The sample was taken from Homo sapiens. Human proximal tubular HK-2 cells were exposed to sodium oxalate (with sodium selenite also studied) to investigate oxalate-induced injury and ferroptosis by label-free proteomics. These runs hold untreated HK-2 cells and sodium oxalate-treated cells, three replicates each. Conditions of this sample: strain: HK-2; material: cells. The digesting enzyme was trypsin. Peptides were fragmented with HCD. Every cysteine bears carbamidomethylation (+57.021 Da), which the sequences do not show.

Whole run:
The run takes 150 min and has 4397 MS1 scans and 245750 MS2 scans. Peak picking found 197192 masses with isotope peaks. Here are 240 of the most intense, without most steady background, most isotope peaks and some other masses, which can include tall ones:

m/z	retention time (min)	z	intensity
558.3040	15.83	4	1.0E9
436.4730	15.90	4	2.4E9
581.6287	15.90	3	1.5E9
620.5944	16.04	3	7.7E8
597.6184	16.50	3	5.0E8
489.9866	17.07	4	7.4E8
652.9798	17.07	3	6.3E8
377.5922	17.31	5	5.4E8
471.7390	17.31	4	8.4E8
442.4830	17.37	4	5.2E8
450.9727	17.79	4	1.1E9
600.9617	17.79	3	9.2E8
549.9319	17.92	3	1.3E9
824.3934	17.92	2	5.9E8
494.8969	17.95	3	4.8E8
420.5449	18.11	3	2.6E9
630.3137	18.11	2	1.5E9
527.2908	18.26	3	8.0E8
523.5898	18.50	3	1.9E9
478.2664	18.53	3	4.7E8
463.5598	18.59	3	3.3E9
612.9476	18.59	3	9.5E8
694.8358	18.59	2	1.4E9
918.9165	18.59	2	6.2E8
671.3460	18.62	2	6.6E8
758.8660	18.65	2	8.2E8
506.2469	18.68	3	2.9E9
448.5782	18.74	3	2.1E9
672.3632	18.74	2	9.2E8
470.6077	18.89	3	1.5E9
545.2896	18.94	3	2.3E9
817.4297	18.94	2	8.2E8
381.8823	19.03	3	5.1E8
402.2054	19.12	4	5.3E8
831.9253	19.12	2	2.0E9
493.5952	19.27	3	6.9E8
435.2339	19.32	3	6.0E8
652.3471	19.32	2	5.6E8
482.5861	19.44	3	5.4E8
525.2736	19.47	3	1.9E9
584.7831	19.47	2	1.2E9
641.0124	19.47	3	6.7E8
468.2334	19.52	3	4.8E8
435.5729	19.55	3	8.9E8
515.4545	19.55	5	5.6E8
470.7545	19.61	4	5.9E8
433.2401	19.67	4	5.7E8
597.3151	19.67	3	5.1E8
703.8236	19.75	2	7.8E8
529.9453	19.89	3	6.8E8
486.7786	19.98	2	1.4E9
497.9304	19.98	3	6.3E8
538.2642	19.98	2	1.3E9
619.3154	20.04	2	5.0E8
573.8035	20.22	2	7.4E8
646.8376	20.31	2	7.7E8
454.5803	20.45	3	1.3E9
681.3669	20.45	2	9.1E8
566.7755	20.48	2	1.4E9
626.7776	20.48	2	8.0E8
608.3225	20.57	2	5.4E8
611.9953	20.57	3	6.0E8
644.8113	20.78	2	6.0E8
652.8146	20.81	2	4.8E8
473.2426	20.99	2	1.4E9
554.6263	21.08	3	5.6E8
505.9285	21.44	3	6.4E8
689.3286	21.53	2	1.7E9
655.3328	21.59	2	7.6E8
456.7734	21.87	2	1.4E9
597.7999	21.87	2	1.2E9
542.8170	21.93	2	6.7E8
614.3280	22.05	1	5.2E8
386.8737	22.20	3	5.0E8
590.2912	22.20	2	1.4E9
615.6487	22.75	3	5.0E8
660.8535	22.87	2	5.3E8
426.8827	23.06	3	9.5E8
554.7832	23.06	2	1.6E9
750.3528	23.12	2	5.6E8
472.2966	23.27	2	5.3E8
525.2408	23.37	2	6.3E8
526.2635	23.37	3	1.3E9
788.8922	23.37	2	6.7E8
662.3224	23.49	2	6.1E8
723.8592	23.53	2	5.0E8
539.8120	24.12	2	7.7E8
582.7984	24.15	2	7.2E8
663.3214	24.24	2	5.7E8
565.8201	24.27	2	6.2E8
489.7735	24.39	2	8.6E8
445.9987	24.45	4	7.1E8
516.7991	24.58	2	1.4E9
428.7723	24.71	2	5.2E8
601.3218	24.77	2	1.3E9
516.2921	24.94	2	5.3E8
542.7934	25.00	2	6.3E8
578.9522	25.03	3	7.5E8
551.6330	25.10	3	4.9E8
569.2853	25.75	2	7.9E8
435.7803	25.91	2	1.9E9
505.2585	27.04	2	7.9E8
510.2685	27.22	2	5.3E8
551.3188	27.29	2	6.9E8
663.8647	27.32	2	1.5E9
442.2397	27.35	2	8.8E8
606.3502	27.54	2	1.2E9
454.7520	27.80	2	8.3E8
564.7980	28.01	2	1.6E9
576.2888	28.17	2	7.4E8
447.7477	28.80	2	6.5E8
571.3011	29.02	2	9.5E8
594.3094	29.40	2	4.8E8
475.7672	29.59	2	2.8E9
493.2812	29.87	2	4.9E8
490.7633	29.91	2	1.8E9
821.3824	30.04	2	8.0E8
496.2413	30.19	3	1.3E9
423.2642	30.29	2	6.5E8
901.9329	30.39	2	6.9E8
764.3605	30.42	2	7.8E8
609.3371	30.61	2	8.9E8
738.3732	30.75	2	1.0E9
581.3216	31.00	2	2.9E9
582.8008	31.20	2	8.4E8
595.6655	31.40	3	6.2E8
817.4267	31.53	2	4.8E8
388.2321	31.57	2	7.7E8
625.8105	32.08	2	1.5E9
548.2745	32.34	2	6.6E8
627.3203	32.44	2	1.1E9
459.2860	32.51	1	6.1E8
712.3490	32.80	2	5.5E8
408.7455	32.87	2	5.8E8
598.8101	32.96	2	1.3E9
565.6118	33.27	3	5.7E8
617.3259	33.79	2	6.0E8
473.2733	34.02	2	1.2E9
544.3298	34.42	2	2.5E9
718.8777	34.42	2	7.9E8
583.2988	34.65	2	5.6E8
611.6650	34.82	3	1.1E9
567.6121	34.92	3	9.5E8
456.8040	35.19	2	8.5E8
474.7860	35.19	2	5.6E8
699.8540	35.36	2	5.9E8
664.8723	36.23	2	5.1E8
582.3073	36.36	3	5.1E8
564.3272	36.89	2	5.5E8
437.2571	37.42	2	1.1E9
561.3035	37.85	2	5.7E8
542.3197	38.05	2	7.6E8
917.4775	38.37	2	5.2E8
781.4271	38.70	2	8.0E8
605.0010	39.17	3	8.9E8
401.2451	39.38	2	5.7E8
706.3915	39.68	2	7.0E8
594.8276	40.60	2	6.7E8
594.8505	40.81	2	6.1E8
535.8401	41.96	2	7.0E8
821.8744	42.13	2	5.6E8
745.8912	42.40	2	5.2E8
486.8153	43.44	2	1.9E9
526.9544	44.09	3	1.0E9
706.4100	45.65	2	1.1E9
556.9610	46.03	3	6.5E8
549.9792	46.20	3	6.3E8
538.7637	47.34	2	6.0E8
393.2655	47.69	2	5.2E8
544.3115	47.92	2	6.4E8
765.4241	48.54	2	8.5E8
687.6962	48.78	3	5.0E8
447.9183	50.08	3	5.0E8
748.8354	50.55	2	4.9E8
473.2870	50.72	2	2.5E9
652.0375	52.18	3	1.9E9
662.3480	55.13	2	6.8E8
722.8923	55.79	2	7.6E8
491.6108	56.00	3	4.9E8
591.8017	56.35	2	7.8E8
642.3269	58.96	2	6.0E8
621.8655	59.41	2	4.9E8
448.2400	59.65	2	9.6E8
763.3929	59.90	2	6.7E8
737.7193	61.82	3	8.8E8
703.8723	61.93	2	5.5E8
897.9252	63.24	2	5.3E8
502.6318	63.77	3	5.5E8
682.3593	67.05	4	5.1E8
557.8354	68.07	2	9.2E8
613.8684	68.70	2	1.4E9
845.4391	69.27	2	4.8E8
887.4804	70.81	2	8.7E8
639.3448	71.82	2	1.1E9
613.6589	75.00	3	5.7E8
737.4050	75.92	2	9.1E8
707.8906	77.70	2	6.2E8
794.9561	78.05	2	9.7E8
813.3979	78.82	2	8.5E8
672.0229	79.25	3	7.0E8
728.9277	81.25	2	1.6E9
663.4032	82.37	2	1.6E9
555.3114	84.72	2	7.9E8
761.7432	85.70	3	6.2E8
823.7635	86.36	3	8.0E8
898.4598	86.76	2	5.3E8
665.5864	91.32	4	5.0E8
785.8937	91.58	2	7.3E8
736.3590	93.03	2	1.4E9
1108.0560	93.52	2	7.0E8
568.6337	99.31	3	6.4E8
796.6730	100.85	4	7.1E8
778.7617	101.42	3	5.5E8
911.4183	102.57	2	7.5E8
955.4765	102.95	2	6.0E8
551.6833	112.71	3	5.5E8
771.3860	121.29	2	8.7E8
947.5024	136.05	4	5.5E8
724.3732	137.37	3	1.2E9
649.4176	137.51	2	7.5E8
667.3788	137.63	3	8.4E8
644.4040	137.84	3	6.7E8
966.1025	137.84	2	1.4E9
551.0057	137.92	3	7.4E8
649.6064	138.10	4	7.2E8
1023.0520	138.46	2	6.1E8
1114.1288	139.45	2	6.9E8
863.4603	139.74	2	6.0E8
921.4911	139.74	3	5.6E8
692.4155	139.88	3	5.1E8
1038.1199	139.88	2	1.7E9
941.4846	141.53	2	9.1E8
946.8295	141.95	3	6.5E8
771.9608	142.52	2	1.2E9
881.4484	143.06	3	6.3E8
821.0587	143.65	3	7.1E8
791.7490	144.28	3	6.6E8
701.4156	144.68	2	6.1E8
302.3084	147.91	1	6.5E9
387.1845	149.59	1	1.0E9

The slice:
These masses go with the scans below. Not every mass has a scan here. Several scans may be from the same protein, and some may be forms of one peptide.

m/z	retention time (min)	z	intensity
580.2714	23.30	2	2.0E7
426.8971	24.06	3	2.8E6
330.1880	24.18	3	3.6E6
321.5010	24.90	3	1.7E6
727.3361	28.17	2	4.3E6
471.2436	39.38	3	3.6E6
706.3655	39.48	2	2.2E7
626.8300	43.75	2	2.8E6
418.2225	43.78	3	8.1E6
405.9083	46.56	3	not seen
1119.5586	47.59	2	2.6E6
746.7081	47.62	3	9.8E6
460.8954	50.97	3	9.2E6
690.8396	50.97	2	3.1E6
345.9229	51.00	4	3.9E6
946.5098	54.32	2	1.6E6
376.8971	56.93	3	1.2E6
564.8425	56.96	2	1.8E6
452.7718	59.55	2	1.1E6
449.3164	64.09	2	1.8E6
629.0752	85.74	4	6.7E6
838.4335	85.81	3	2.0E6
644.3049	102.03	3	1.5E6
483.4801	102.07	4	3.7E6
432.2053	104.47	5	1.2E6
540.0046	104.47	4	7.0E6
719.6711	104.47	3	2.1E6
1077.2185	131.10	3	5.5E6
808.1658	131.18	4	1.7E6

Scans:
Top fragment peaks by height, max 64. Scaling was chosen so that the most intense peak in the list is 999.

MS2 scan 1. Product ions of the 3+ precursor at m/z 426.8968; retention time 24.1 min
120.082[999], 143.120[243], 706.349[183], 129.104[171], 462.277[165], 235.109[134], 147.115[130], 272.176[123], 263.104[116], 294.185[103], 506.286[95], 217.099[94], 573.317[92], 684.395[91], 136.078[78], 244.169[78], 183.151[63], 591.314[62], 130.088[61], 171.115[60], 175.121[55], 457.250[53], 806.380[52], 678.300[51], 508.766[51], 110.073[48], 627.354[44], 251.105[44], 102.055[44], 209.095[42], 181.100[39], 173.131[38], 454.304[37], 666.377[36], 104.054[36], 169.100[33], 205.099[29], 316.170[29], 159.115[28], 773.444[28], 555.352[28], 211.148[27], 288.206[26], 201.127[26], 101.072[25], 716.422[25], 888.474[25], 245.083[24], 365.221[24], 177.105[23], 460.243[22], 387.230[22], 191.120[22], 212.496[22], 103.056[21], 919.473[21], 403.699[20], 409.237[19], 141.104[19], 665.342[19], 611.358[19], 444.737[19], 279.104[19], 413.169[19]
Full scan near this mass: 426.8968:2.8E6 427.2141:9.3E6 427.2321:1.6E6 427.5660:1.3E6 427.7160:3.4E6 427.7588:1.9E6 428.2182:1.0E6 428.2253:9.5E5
Identified fragments:
y1 +R: 175.121
y2 +P: 272.176
y3 +H: 409.237
y4 +P: 506.286
y6 +PL: 716.422
y7 +G: 773.444
y7^2: 387.230
y8 +D: 888.474
y8^2: 444.737
b2 +FG: 205.099
a2: 177.105
internal GPLP: 365.221
immonium H: 110.073
immonium F: 120.082
Best hit: FGSVDGPLPHPR
Estimated confidence: fairly confident
Other candidates: n/a
Source protein: Transport and Golgi organization protein 1 homolog (MIA3, Q5JRA6)

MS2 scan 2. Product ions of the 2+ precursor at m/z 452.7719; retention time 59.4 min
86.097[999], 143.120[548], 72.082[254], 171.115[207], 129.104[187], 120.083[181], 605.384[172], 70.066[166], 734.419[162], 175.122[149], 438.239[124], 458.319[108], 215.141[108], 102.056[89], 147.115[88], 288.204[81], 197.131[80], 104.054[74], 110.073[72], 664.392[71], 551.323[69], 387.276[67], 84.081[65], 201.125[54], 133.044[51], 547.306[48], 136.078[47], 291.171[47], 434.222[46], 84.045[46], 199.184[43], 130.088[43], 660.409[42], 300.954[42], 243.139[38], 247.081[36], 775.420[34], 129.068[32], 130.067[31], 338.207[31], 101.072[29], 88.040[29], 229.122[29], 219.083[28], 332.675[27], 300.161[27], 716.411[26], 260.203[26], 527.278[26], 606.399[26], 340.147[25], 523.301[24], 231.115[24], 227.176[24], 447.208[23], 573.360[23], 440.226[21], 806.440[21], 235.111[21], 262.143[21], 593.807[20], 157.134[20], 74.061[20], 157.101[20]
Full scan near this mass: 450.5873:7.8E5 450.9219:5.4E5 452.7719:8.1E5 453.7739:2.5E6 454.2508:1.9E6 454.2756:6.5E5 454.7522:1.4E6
Identified fragments:
y1 +R: 175.122
y2 +I: 288.204
y3 +V: 387.276
y4 +A: 458.319
y5 +F: 605.384
y6 +E: 734.419
b2 +GL: 171.115
b3 +E: 300.161
y6-H2O: 716.411
a2: 143.120
internal LE-CO: 215.141
internal LE: 243.139
immonium V: 72.082
immonium E-H2O: 84.045
immonium L/I: 86.097
immonium E: 102.056
immonium F: 120.083
Best hit: GLEFAVIR
Estimated confidence: fairly confident
Other candidates: n/a
Source protein: Pseudouridylate synthase 1 homolog (PUS1, Q9Y606)

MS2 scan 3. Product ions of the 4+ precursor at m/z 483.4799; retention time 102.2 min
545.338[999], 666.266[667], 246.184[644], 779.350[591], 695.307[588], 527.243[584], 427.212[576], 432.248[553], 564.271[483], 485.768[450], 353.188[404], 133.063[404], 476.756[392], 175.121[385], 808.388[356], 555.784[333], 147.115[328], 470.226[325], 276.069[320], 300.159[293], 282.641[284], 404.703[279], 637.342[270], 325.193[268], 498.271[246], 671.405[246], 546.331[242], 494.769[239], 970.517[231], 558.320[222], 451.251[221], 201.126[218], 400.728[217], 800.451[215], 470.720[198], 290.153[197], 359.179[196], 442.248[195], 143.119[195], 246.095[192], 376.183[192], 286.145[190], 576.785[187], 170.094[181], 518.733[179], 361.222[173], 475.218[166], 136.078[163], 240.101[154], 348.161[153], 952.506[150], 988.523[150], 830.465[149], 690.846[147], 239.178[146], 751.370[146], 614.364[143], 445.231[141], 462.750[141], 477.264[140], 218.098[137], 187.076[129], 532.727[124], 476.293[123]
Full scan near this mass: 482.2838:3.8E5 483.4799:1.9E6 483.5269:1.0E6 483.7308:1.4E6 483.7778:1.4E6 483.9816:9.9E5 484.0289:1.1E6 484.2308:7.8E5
Identified fragments:
y1 +R: 175.121
y2 +D: 290.153
y3 +H: 427.212
y4 +H: 564.271
y4^2: 282.641
y5 +M: 695.307
y5^2: 348.161
y6 +L: 808.388
y6^2: 404.703
y7^2 +M: 470.226
y8^2 +N: 527.243
y9^2 +V: 576.785
y11^2 +DI: 690.846
b2 +DC: 276.069
b5 +FKD: 666.266
b6 +I: 779.350
y8-NH3^2: 518.733
internal NML: 359.179
Best hit: DCFKDIVNMLMHHDR
Estimated confidence: confident
Other candidates: n/a
Source protein: Glycogen phosphorylase, brain form (PYGB, P11216)

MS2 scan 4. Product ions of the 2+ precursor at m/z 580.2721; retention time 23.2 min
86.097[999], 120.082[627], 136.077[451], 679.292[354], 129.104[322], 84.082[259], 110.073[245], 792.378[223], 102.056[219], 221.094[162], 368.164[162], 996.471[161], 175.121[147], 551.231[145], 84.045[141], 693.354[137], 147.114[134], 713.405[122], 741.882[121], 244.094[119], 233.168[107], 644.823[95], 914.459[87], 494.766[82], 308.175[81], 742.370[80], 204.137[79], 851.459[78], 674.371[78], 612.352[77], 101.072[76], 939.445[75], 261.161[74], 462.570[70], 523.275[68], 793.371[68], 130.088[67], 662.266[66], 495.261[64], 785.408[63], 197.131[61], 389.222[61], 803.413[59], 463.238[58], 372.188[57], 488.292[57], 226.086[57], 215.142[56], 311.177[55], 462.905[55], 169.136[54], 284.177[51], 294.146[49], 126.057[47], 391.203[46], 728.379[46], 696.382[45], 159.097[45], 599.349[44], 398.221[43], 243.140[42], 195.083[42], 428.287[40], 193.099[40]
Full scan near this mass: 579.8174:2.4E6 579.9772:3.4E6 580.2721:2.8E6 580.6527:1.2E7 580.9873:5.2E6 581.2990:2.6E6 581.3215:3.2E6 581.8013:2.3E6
Identified fragments:
y1 +R: 175.121
y4 +CSE: 551.231
y5 +Q: 679.292
y6 +I: 792.378
y7 +F: 939.445
y8 +G: 996.471
b2 +YG: 221.094
b3 +F: 368.164
y5-NH3: 662.266
b4-H2O: 463.238
a2: 193.099
internal FI-CO: 233.168
internal FI: 261.161
internal FIQ: 389.222
immonium E-H2O: 84.045
immonium L/I: 86.097
immonium Q: 101.072
immonium E: 102.056
immonium F: 120.082
immonium Y: 136.077
Best hit: YGFIQCSER
Estimated confidence: confident
Other candidates: n/a
Source protein: Cold shock domain-containing protein E1 (CSDE1, O75534)

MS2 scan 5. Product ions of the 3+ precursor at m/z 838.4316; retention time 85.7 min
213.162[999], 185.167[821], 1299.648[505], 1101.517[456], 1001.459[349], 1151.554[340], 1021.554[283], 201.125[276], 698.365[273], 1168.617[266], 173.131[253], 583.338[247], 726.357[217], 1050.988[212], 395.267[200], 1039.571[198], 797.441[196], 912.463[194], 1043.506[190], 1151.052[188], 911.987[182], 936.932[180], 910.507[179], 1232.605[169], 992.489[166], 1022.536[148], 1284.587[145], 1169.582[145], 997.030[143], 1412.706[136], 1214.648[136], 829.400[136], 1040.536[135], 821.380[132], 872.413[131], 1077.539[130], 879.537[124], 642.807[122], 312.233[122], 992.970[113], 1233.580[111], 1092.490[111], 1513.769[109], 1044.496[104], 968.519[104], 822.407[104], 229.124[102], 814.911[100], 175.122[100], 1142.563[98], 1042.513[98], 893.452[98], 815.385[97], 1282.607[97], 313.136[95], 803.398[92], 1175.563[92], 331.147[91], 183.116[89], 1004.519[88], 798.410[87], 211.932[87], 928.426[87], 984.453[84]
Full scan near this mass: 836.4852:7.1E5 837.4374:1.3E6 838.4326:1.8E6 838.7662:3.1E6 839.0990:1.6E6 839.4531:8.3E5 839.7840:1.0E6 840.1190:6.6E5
Identified fragments:
y5: 583.338
y6 +D: 698.365
y7 +V: 797.441
y8 +L: 910.507
y9 +E: 1039.571
y10 +E: 1168.617
y11 +M: 1299.648
y12 +I: 1412.706
y13 +T: 1513.769
y14^2 +D: 814.911
y15^2 +D: 872.413
y16^2 +E: 936.932
y17^2 +E: 1001.459
y18^2 +V: 1050.988
y20^2 +VT: 1151.052
b2 +VL: 213.162
b3 +V: 312.233
b10: 1101.517
y9-H2O: 1021.554
y9-NH3: 1022.536
y10-NH3: 1151.554
y11-NH3: 1282.607
y16-NH3^2: 928.426
y19-H2O^2: 1092.490
y20-NH3^2: 1142.563
b4-H2O: 395.267
b21-NH3^2: 1175.563
a2: 185.167
internal VT-CO: 173.131
internal VT-H2O: 183.116
internal VT: 201.125
Best hit: VLVTVEEDDTIMEELVDNHGKK
Estimated confidence: confident
Other candidates: n/a
Source protein: N-acetylneuraminate-9-phosphate synthase (NANS, Q9NR45)

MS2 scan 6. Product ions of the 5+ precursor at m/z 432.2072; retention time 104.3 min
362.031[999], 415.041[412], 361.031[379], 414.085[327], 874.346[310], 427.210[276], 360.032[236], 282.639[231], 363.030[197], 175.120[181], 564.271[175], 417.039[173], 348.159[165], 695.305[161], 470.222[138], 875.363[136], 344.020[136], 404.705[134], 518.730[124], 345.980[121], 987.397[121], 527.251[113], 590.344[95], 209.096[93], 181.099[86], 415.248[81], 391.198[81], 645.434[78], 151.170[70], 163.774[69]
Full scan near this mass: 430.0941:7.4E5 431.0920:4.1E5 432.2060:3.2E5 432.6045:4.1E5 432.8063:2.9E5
Compared with scan 3, this peptide measures about 226.11 Da heavier. The peaks in common include scan 3's y3, y4, y4^2, y5, y5^2, y6^2, y7^2 and y8^2.
Identified fragments:
y1 +R: 175.120
y3 +HD: 427.210
y4 +H: 564.271
y4^2: 282.639
y5 +M: 695.305
y5^2: 348.159
y6^2 +L: 404.705
y7^2 +M: 470.222
y8^2 +N: 527.251
y8-NH3^2: 518.730
b2-H2O: 209.096
b7-H2O: 874.346
Best hit: EPDCFKDIVNMLMHHDR
Estimated confidence: fairly confident
Other candidates: n/a
Source protein: Glycogen phosphorylase, brain form (PYGB, P11216)

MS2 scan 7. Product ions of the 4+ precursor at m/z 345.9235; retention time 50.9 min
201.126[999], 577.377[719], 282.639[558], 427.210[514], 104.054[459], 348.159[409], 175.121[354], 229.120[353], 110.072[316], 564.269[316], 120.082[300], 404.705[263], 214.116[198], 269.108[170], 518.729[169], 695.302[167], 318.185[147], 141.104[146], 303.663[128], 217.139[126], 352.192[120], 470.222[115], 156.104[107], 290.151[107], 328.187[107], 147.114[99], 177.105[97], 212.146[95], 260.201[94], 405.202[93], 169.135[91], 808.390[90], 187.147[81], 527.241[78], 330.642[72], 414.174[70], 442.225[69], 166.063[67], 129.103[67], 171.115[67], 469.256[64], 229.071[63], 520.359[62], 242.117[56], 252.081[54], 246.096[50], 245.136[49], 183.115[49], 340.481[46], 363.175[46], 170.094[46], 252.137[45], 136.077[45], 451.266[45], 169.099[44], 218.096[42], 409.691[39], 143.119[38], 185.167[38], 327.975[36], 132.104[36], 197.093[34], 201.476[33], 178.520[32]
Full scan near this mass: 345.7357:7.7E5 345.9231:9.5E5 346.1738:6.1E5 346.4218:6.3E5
Relative to scan 3, the neutral mass is about 550.23 Da lighter. Recurring here: scan 3's y4, y4^2, y5, y5^2, y6, y6^2, y7^2 and y8^2. Moved by the same mass: scan 3's b6 to 229.120 (b2 here).
Identified fragments:
y1 +R: 175.121
y2 +D: 290.151
y3 +H: 427.210
y4 +H: 564.269
y4^2: 282.639
y5 +M: 695.302
y5^2: 348.159
y6 +L: 808.390
y6^2: 404.705
y7^2 +M: 470.222
y8^2 +N: 527.241
b2 +DI: 229.120
b3 +V: 328.187
b4 +N: 442.225
y8-NH3^2: 518.729
a2: 201.126
internal ML-CO: 217.139
internal ML: 245.136
internal MH: 269.108
immonium M: 104.054
immonium H: 110.072
Best hit: DIVNMLMHHDR
Estimated confidence: confident
Other candidates: n/a
Source protein: Glycogen phosphorylase, brain form (PYGB, P11216) (or a close relative)

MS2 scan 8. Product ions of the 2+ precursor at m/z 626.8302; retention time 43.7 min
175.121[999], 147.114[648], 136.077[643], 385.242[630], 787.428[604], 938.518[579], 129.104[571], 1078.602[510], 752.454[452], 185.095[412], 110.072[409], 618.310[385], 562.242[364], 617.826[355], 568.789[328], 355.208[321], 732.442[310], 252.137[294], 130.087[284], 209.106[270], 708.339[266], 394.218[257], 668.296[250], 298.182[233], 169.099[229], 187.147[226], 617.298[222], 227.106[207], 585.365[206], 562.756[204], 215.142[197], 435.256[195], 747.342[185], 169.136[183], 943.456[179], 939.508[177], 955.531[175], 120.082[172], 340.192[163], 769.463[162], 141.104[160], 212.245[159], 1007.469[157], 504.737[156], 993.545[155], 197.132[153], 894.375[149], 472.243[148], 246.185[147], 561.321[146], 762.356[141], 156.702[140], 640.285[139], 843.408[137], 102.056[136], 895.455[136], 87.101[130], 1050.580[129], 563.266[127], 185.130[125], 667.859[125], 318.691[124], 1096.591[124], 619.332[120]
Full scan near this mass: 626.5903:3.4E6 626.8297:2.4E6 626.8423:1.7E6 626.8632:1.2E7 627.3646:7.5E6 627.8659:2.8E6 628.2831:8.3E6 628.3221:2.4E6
Identified fragments:
y1 +K: 147.114
y2 +V: 246.185
y5 +PEL: 585.365
y6 +F: 732.442
y7^2 +H: 435.256
b5: 668.296
b7 +PE: 894.375
b8 +L: 1007.469
y1-H2O: 129.104
y1-NH3: 130.087
b6-H2O: 747.342
parent-H2O^2: 617.826
parent-NH3^2: 618.310
internal PEL: 340.192
immonium E: 102.056
immonium H: 110.072
immonium F: 120.082
immonium Y: 136.077
Best hit: YGYHFPELVK
Estimated confidence: confident
Other candidates: n/a
Source protein: Nucleolar protein 56 (NOP56, O00567)

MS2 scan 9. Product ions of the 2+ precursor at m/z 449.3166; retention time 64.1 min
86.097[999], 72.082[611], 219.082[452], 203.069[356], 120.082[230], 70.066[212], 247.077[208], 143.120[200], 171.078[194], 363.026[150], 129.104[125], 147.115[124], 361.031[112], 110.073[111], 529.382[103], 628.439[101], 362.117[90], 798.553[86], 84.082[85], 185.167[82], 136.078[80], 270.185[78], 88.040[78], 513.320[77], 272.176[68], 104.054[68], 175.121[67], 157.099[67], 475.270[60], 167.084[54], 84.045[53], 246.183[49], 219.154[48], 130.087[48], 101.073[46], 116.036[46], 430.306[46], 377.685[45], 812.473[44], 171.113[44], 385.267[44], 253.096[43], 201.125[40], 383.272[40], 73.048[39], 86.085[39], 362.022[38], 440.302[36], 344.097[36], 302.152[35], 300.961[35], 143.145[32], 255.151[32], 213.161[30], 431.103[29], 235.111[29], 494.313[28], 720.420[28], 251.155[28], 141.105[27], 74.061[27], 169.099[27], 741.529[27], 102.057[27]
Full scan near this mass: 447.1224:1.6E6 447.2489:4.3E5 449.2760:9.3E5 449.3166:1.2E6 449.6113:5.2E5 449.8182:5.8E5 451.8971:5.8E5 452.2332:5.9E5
Identified fragments:
y1 +K: 147.115
y2 +V: 246.183
y4 +AI: 430.306
y5 +V: 529.382
y6 +V: 628.439
y7 +L: 741.529
y8 +G: 798.553
b2 +VG: 157.099
b3 +L: 270.185
y1-NH3: 130.087
a2: 129.104
parent-H2O^2: 440.302
internal LVVA: 383.272
immonium V: 72.082
immonium K-NH3: 84.082
immonium L/I: 86.097
Best hit: VGLVVAIVK
Estimated confidence: fairly confident
Other candidates: n/a
Source protein: Pseudouridylate synthase 1 homolog (PUS1, Q9Y606)

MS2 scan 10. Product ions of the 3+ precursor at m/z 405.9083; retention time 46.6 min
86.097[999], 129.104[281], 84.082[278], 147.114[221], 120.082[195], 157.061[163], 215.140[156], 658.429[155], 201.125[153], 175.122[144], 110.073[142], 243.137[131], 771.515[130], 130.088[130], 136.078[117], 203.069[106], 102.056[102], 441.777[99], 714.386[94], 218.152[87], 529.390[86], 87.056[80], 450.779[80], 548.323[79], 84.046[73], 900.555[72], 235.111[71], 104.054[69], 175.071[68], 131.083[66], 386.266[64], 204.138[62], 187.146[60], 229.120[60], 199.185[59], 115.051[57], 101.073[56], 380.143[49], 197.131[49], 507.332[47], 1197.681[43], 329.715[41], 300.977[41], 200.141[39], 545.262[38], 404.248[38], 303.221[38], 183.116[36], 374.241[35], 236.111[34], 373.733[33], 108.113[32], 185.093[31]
Identified fragments:
y1 +R: 175.122
y2 +K: 303.221
y4 +LL: 529.390
y5 +E: 658.429
y5^2: 329.715
y6 +I: 771.515
y6^2: 386.266
y7 +E: 900.555
y7^2: 450.779
y8^2 +L: 507.332
b2 +SD: 203.069
y3-NH3^2: 200.141
y7-H2O^2: 441.777
a2: 175.071
immonium E-H2O: 84.046
immonium K-NH3: 84.082
immonium L/I: 86.097
immonium E: 102.056
Best hit: SDLEIELLKR
Estimated confidence: confident
Other candidates: n/a
Source protein: Protein FAM107B (FAM107B, Q9H098)

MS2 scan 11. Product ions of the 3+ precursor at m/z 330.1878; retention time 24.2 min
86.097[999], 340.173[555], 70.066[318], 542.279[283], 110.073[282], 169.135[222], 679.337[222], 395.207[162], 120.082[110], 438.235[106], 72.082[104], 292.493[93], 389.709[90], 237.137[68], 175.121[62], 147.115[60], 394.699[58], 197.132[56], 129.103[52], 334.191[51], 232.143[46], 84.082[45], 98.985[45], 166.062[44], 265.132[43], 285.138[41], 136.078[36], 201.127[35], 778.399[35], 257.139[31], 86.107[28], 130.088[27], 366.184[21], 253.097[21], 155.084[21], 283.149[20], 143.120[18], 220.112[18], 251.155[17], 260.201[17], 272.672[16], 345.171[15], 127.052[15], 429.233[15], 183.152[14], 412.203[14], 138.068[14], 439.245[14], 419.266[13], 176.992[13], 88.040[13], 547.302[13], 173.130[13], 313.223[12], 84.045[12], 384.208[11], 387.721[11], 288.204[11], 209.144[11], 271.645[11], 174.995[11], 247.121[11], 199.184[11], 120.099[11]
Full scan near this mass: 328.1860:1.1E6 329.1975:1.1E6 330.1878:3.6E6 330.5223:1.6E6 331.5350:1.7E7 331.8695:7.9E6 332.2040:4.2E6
Identified fragments:
y1 +R: 175.121
y2 +G: 232.143
y3 +Y: 395.207
y4 +F: 542.279
y4^2: 271.645
y5 +H: 679.337
y5^2: 340.173
y6^2 +V: 389.709
y7^2 +P: 438.235
y7^3: 292.493
a2: 183.152
internal PV-CO: 169.135
internal PV: 197.132
internal VH-CO: 209.144
internal VH: 237.137
internal HF: 285.138
internal PVH: 334.191
internal VHF: 384.208
immonium P: 70.066
immonium V: 72.082
immonium L/I: 86.097
immonium H: 110.073
immonium F: 120.082
immonium Y: 136.078
Best hit: LPVHFYGR
Estimated confidence: confident
Other candidates: n/a
Source protein: Glycogen phosphorylase, brain form (PYGB, P11216)

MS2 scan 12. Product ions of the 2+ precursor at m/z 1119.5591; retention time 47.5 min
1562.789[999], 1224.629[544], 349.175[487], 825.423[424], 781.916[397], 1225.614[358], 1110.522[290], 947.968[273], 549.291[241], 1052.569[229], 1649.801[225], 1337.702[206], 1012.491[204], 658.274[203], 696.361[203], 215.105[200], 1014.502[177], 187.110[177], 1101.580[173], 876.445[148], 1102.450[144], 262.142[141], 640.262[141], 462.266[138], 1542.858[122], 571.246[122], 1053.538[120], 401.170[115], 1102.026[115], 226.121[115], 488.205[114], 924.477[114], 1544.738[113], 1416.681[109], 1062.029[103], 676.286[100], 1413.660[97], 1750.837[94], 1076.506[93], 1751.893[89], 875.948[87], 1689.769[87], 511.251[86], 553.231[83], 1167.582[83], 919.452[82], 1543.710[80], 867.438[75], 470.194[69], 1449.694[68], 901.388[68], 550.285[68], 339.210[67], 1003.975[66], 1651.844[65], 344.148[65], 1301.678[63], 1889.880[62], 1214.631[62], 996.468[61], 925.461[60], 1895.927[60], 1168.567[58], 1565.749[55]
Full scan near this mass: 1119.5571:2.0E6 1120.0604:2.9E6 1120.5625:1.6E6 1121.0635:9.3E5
Identified fragments:
y2 +DK: 262.142
y3 +S: 349.175
y4 +I: 462.266
y5 +S: 549.291
y6 +F: 696.361
y8 +VE: 924.477
y9 +K: 1052.569
y10 +D: 1167.582
y11 +G: 1224.629
y12 +I: 1337.702
y14 +PQ: 1562.789
y14^2: 781.916
y15^2 +S: 825.423
y16^2 +T: 875.948
y17^2 +S: 919.452
y18^2 +G: 947.968
y19^2 +E: 1012.491
y20^2 +V: 1062.029
b2 +DV: 215.105
b3 +E: 344.148
b4 +G: 401.170
b5 +S: 488.205
b7 +TS: 676.286
b9 +PQ: 901.388
b14: 1413.660
b16 +EF: 1689.769
b18 +SI: 1889.880
y16-NH3^2: 867.438
y19-NH3^2: 1003.975
y20-NH3^2: 1053.538
b5-H2O: 470.194
b6-H2O: 571.246
b7-H2O: 658.274
b10-H2O: 996.468
a2: 187.110
parent-H2O^2: 1110.522
internal PQ: 226.121
internal PQIGD: 511.251
y16^2+i: 876.445
Best hit: DVEGSTSPQIGDKVEFSISDK
Estimated confidence: confident
Other candidates: n/a
Source protein: Cold shock domain-containing protein E1 (CSDE1, O75534)

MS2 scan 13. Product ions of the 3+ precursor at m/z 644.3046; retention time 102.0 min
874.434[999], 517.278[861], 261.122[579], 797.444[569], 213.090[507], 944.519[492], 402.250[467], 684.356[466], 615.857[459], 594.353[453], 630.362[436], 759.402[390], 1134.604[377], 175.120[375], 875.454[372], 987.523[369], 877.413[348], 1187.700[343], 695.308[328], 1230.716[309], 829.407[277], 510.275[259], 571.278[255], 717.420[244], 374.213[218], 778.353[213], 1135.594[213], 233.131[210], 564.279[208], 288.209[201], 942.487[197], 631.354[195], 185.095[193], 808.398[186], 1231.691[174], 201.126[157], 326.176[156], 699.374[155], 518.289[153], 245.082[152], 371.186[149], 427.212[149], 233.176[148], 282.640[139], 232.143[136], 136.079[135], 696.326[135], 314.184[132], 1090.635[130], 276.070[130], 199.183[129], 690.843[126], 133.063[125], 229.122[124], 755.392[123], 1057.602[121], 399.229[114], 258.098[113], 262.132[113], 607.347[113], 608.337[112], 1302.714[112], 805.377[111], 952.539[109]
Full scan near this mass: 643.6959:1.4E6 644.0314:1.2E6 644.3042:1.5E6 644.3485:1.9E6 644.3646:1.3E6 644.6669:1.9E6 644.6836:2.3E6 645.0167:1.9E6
Same neutral mass as scan 3, at another charge and at about the same time. The peaks in common include scan 3's b2, y1, y3, y4, y4^2, y5, y6 and y11^2.
Identified fragments:
y1 +R: 175.120
y3 +HD: 427.212
y4 +H: 564.279
y4^2: 282.640
y5 +M: 695.308
y6 +L: 808.398
y11^2: 690.843
b2 +DC: 276.070
Best hit: DCFKDIVNMLMHHDR
Estimated confidence: fairly confident
Other candidates: n/a
Source protein: Glycogen phosphorylase, brain form (PYGB, P11216)

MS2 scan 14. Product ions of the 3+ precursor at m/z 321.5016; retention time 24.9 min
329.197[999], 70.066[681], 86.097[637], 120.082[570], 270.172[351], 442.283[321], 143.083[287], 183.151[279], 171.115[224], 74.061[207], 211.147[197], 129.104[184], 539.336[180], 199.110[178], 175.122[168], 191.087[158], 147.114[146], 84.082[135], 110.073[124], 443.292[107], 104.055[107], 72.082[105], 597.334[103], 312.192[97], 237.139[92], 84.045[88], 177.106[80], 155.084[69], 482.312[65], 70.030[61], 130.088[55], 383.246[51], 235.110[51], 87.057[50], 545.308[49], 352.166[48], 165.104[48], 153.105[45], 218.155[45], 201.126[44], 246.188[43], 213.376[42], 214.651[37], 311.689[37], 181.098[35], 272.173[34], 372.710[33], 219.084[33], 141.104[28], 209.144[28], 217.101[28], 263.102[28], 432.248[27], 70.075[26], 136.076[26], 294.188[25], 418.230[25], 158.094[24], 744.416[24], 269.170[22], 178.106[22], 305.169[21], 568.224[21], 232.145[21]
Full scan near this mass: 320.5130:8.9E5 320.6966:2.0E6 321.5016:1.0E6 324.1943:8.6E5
Identified fragments:
y1 +K: 147.114
y1^2: 74.061
y2 +V: 246.188
y3 +H: 383.246
y4 +V: 482.312
y5 +D: 597.334
y6 +F: 744.416
y6^2: 372.710
b2 +SM: 219.084
y1-H2O: 129.104
y1-NH3: 130.088
a2: 191.087
internal DVH: 352.166
immonium V: 72.082
immonium K-NH3: 84.082
immonium M: 104.055
immonium H: 110.073
immonium F: 120.082
Best hit: SMFDVHVK
Estimated confidence: leaning
Other candidates: n/a
Source protein: Glycogen phosphorylase, brain form (PYGB, P11216), if the peptide is right

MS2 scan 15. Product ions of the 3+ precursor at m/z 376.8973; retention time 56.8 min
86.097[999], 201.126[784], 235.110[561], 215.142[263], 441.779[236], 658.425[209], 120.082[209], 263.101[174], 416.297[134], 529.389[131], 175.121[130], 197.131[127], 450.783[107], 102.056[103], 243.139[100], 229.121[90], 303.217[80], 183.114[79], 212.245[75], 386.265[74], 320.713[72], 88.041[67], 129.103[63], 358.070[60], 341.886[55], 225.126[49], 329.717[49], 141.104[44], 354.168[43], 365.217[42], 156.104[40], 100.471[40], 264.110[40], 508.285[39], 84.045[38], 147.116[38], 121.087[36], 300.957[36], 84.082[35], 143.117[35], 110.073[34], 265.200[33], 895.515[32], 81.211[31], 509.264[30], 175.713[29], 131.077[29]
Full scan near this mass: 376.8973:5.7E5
Relative to scan 10, this peptide measures about 87.03 Da lighter. Shared peaks include that scan's y1, y2, y4, y5, y5^2, y6^2 and y7^2.
Identified fragments:
y1 +R: 175.121
y2 +K: 303.217
y3 +L: 416.297
y4 +L: 529.389
y4^2: 265.200
y5 +E: 658.425
y5^2: 329.717
y6^2 +I: 386.265
y7^2 +E: 450.783
b2 +DL: 229.121
y5-H2O^2: 320.713
y7-H2O^2: 441.779
a1: 88.041
a2: 201.126
immonium E-H2O: 84.045
immonium K-NH3: 84.082
immonium L/I: 86.097
immonium E: 102.056
Best hit: DLEIELLKR
Estimated confidence: confident
Other candidates: n/a
Source protein: Protein FAM107B (FAM107B, Q9H098)

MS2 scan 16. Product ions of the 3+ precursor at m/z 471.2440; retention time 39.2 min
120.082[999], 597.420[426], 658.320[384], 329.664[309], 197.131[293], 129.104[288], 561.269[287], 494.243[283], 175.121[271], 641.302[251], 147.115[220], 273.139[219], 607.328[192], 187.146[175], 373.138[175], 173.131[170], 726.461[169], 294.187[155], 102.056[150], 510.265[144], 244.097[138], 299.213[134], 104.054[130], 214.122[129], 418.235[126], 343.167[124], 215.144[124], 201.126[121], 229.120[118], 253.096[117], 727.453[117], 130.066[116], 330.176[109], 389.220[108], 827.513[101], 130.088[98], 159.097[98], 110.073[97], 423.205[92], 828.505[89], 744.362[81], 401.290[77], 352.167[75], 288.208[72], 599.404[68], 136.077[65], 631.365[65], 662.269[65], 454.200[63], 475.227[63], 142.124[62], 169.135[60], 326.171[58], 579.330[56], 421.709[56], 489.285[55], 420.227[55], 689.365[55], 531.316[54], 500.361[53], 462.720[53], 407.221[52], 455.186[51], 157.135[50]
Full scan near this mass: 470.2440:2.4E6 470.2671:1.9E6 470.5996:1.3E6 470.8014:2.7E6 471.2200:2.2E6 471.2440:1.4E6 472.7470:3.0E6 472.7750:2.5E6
Identified fragments:
y1 +R: 175.121
y3 +VD: 389.220
y5 +GD: 561.269
y6 +P: 658.320
y6^2: 329.664
b2 +DH: 253.096
b3 +V: 352.167
b4 +A: 423.205
b5 +A: 494.243
b6 +L: 607.328
y6-NH3: 641.302
a6: 579.330
immonium H: 110.073
immonium F: 120.082
Best hit: DHVAALFPGDVDR
Estimated confidence: confident
Other candidates: n/a
Source protein: Glycogen phosphorylase, brain form (PYGB, P11216)

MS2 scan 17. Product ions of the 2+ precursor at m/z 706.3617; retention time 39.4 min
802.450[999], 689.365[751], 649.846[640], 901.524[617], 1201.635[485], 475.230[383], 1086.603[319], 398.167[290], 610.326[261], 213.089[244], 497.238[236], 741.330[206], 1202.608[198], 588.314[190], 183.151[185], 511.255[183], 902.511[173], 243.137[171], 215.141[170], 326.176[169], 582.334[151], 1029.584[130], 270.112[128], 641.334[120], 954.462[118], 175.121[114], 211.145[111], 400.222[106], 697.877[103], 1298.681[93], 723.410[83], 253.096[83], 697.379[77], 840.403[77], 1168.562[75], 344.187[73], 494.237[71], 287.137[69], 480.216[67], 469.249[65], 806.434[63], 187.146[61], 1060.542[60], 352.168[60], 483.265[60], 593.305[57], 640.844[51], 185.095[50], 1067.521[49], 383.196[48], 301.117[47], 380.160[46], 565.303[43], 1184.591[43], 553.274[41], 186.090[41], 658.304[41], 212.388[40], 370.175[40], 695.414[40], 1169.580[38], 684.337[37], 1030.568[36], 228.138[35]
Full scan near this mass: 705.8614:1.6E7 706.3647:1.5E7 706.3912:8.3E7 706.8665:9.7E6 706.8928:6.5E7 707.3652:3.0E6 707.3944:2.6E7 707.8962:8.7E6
Same neutral mass and time as scan 16, whose b2, b3, b5 and y6 recur. So this is probably the same peptide, though this scan can't settle it alone.
Identified fragments: none made
Best hit: unidentified

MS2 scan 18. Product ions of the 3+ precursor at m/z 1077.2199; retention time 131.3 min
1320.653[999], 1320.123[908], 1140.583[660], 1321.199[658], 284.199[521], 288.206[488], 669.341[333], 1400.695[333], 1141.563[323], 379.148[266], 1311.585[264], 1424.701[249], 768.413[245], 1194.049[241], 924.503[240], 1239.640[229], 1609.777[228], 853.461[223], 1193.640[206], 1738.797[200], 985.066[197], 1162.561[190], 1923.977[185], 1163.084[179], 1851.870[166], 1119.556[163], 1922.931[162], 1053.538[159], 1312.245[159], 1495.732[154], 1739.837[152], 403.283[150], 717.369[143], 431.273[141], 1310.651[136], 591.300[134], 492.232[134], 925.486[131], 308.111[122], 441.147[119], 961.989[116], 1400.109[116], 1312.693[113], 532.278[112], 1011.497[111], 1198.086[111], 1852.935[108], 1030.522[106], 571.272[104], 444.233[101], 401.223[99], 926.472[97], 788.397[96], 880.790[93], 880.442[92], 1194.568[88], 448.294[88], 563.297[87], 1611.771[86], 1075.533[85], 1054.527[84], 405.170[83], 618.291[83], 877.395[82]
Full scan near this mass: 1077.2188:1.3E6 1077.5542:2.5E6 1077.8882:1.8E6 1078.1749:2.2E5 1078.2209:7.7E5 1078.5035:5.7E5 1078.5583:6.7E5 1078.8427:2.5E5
Identified fragments:
y2 +LR: 288.206
y4 +ED: 532.278
y5 +H: 669.341
y6 +V: 768.413
y8 +GV: 924.503
y9 +E: 1053.538
y10 +S: 1140.583
y11 +V: 1239.640
y12 +A: 1310.651
y13 +N: 1424.701
y14 +A: 1495.732
y15 +N: 1609.777
y17^2 +LE: 926.472
y18 +A: 1922.931
y18^2: 961.989
y19^2 +V: 1011.497
y20^2 +Q: 1075.533
y22^2 +SS: 1162.561
y23^2 +A: 1198.086
b3 +LVA: 284.199
b4 +F: 431.273
b5 +C: 591.300
internal AFC: 379.148
internal PFASSQ: 618.291
Best hit: LVAFCPFASSQVALENANAVSEGVVHEDLR
Estimated confidence: confident
Other candidates: n/a
Source protein: Nucleolar protein 56 (NOP56, O00567)

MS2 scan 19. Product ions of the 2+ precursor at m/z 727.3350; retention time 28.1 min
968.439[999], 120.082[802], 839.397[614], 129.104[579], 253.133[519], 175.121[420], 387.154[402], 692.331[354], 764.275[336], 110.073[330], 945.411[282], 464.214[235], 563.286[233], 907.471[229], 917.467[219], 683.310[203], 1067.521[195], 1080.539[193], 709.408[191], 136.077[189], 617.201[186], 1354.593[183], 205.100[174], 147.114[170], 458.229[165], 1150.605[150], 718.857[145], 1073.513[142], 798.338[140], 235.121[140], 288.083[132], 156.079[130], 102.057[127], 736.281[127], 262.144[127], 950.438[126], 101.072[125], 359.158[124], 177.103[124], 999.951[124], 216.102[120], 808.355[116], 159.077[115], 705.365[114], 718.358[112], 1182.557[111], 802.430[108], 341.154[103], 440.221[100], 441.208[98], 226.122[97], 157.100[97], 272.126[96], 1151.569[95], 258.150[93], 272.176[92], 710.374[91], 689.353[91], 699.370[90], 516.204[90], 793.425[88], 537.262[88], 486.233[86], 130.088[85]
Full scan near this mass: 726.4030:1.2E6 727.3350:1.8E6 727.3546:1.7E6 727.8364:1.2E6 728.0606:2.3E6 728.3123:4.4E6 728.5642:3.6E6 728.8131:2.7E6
Identified fragments:
y1 +R: 175.121
y4 +SSD: 464.214
y5 +V: 563.286
y6 +E: 692.331
y7 +F: 839.397
y8 +E: 968.439
y9 +V: 1067.521
y10 +D: 1182.557
y12 +GD: 1354.593
b2 +VG: 157.100
b3 +D: 272.126
b4 +D: 387.154
b5 +V: 486.233
y8-H2O: 950.438
a2: 129.104
a4: 359.158
a5: 458.229
internal GDD: 288.083
immonium E: 102.057
immonium F: 120.082
Best hit: VGDDVEFEVSSDR
Estimated confidence: confident
Other candidates: n/a
Source protein: Cold shock domain-containing protein E1 (CSDE1, O75534)

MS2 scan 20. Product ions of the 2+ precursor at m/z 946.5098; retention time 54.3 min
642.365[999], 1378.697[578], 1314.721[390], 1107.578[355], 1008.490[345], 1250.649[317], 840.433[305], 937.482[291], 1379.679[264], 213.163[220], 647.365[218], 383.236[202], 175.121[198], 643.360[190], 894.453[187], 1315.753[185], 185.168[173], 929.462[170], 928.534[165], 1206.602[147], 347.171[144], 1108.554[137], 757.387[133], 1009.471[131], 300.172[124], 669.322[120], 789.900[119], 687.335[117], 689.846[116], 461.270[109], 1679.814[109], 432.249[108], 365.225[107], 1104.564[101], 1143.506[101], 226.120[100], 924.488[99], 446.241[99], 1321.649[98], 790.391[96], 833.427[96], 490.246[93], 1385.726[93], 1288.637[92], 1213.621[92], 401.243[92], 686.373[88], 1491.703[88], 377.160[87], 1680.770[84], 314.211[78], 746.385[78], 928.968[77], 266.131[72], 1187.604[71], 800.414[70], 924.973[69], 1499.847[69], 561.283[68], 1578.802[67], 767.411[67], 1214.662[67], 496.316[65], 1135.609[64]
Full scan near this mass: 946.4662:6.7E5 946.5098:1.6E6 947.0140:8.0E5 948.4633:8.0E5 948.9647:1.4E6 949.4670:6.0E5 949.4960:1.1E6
Identified fragments:
y1 +R: 175.121
y3 +GD: 347.171
y4 +V: 446.241
y6 +PV: 642.365
y7 +D: 757.387
y8 +H: 894.453
y9 +N: 1008.490
y10 +V: 1107.578
y11 +V: 1206.602
y12 +D: 1321.649
y13 +G: 1378.697
y13^2: 689.846
y14^2 +I: 746.385
y15 +S: 1578.802
y15^2: 789.900
y16 +T: 1679.814
y16^2: 840.433
b2 +LV: 213.163
b3 +T: 314.211
b4 +S: 401.243
b7 +IGD: 686.373
b11: 1135.609
b12 +D: 1250.649
b4-H2O: 383.236
b5-H2O: 496.316
a2: 185.168
parent-H2O^2: 937.482
Best hit: LVTSIGDVVNHDPVVGDR
Estimated confidence: confident
Other candidates: n/a
Source protein: Glycogen phosphorylase, brain form (PYGB, P11216)

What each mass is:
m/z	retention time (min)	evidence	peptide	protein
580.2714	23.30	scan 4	YGFIQCSER	CSDE1
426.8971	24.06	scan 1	FGSVDGPLPHPR	MIA3
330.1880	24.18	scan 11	LPVHFYGR	PYGB
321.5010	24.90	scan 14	SMFDVHVK (uncertain)	PYGB, if the peptide is right
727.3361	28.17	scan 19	VGDDVEFEVSSDR	CSDE1
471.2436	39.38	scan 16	DHVAALFPGDVDR	PYGB
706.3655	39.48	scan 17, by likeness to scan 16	DHVAALFPGDVDR	PYGB
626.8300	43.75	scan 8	YGYHFPELVK	NOP56
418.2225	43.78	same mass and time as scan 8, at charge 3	YGYHFPELVK	NOP56
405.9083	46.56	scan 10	SDLEIELLKR	FAM107B
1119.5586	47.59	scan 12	DVEGSTSPQIGDKVEFSISDK	CSDE1
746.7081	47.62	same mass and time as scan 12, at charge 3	DVEGSTSPQIGDKVEFSISDK	CSDE1
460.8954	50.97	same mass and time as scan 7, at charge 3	DIVNMLMHHDR	PYGB (or a close relative)
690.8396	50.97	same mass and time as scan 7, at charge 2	DIVNMLMHHDR	PYGB (or a close relative)
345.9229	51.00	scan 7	DIVNMLMHHDR	PYGB (or a close relative)
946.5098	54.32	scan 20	LVTSIGDVVNHDPVVGDR	PYGB
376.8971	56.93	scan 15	DLEIELLKR	FAM107B
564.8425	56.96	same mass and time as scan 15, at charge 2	DLEIELLKR	FAM107B
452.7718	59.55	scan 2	GLEFAVIR	PUS1
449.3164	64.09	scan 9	VGLVVAIVK	PUS1
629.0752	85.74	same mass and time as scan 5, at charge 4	VLVTVEEDDTIMEELVDNHGKK	NANS
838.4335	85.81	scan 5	VLVTVEEDDTIMEELVDNHGKK	NANS
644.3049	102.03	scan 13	DCFKDIVNMLMHHDR	PYGB
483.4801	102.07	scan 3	DCFKDIVNMLMHHDR	PYGB
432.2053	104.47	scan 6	EPDCFKDIVNMLMHHDR	PYGB
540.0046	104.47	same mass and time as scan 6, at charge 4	EPDCFKDIVNMLMHHDR	PYGB
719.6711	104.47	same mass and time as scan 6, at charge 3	EPDCFKDIVNMLMHHDR	PYGB
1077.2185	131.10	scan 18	LVAFCPFASSQVALENANAVSEGVVHEDLR	NOP56
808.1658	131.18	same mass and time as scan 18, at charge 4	LVAFCPFASSQVALENANAVSEGVVHEDLR	NOP56

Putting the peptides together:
- Scans 2 and 9: 2 peptides of Pseudouridylate synthase 1 homolog (PUS1, Q9Y606). These scans cover residues 276-283 and 298-306 of its 427 residues.
- Scans 3, 6, 7, 11, 13, 16 and 20: 6 peptides of Glycogen phosphorylase, brain form (PYGB, P11216). These scans cover residues 199-206, 413-425, 623-640 and 755-771 of its 843 residues. 1 of the peptides could also come from a close relative. Scan 14 may belong here too.
- Scans 4, 12 and 19: 3 peptides of Cold shock domain-containing protein E1 (CSDE1, O75534). These scans cover residues 37-45, 65-77 and 476-496 of its 798 residues.
- Scans 8 and 18: 2 peptides of Nucleolar protein 56 (NOP56, O00567). These scans cover residues 48-77 and 193-202 of its 594 residues.
- Scans 10 and 15: 2 peptides of Protein FAM107B (FAM107B, Q9H098). These scans cover residues 78-87 of its 131 residues.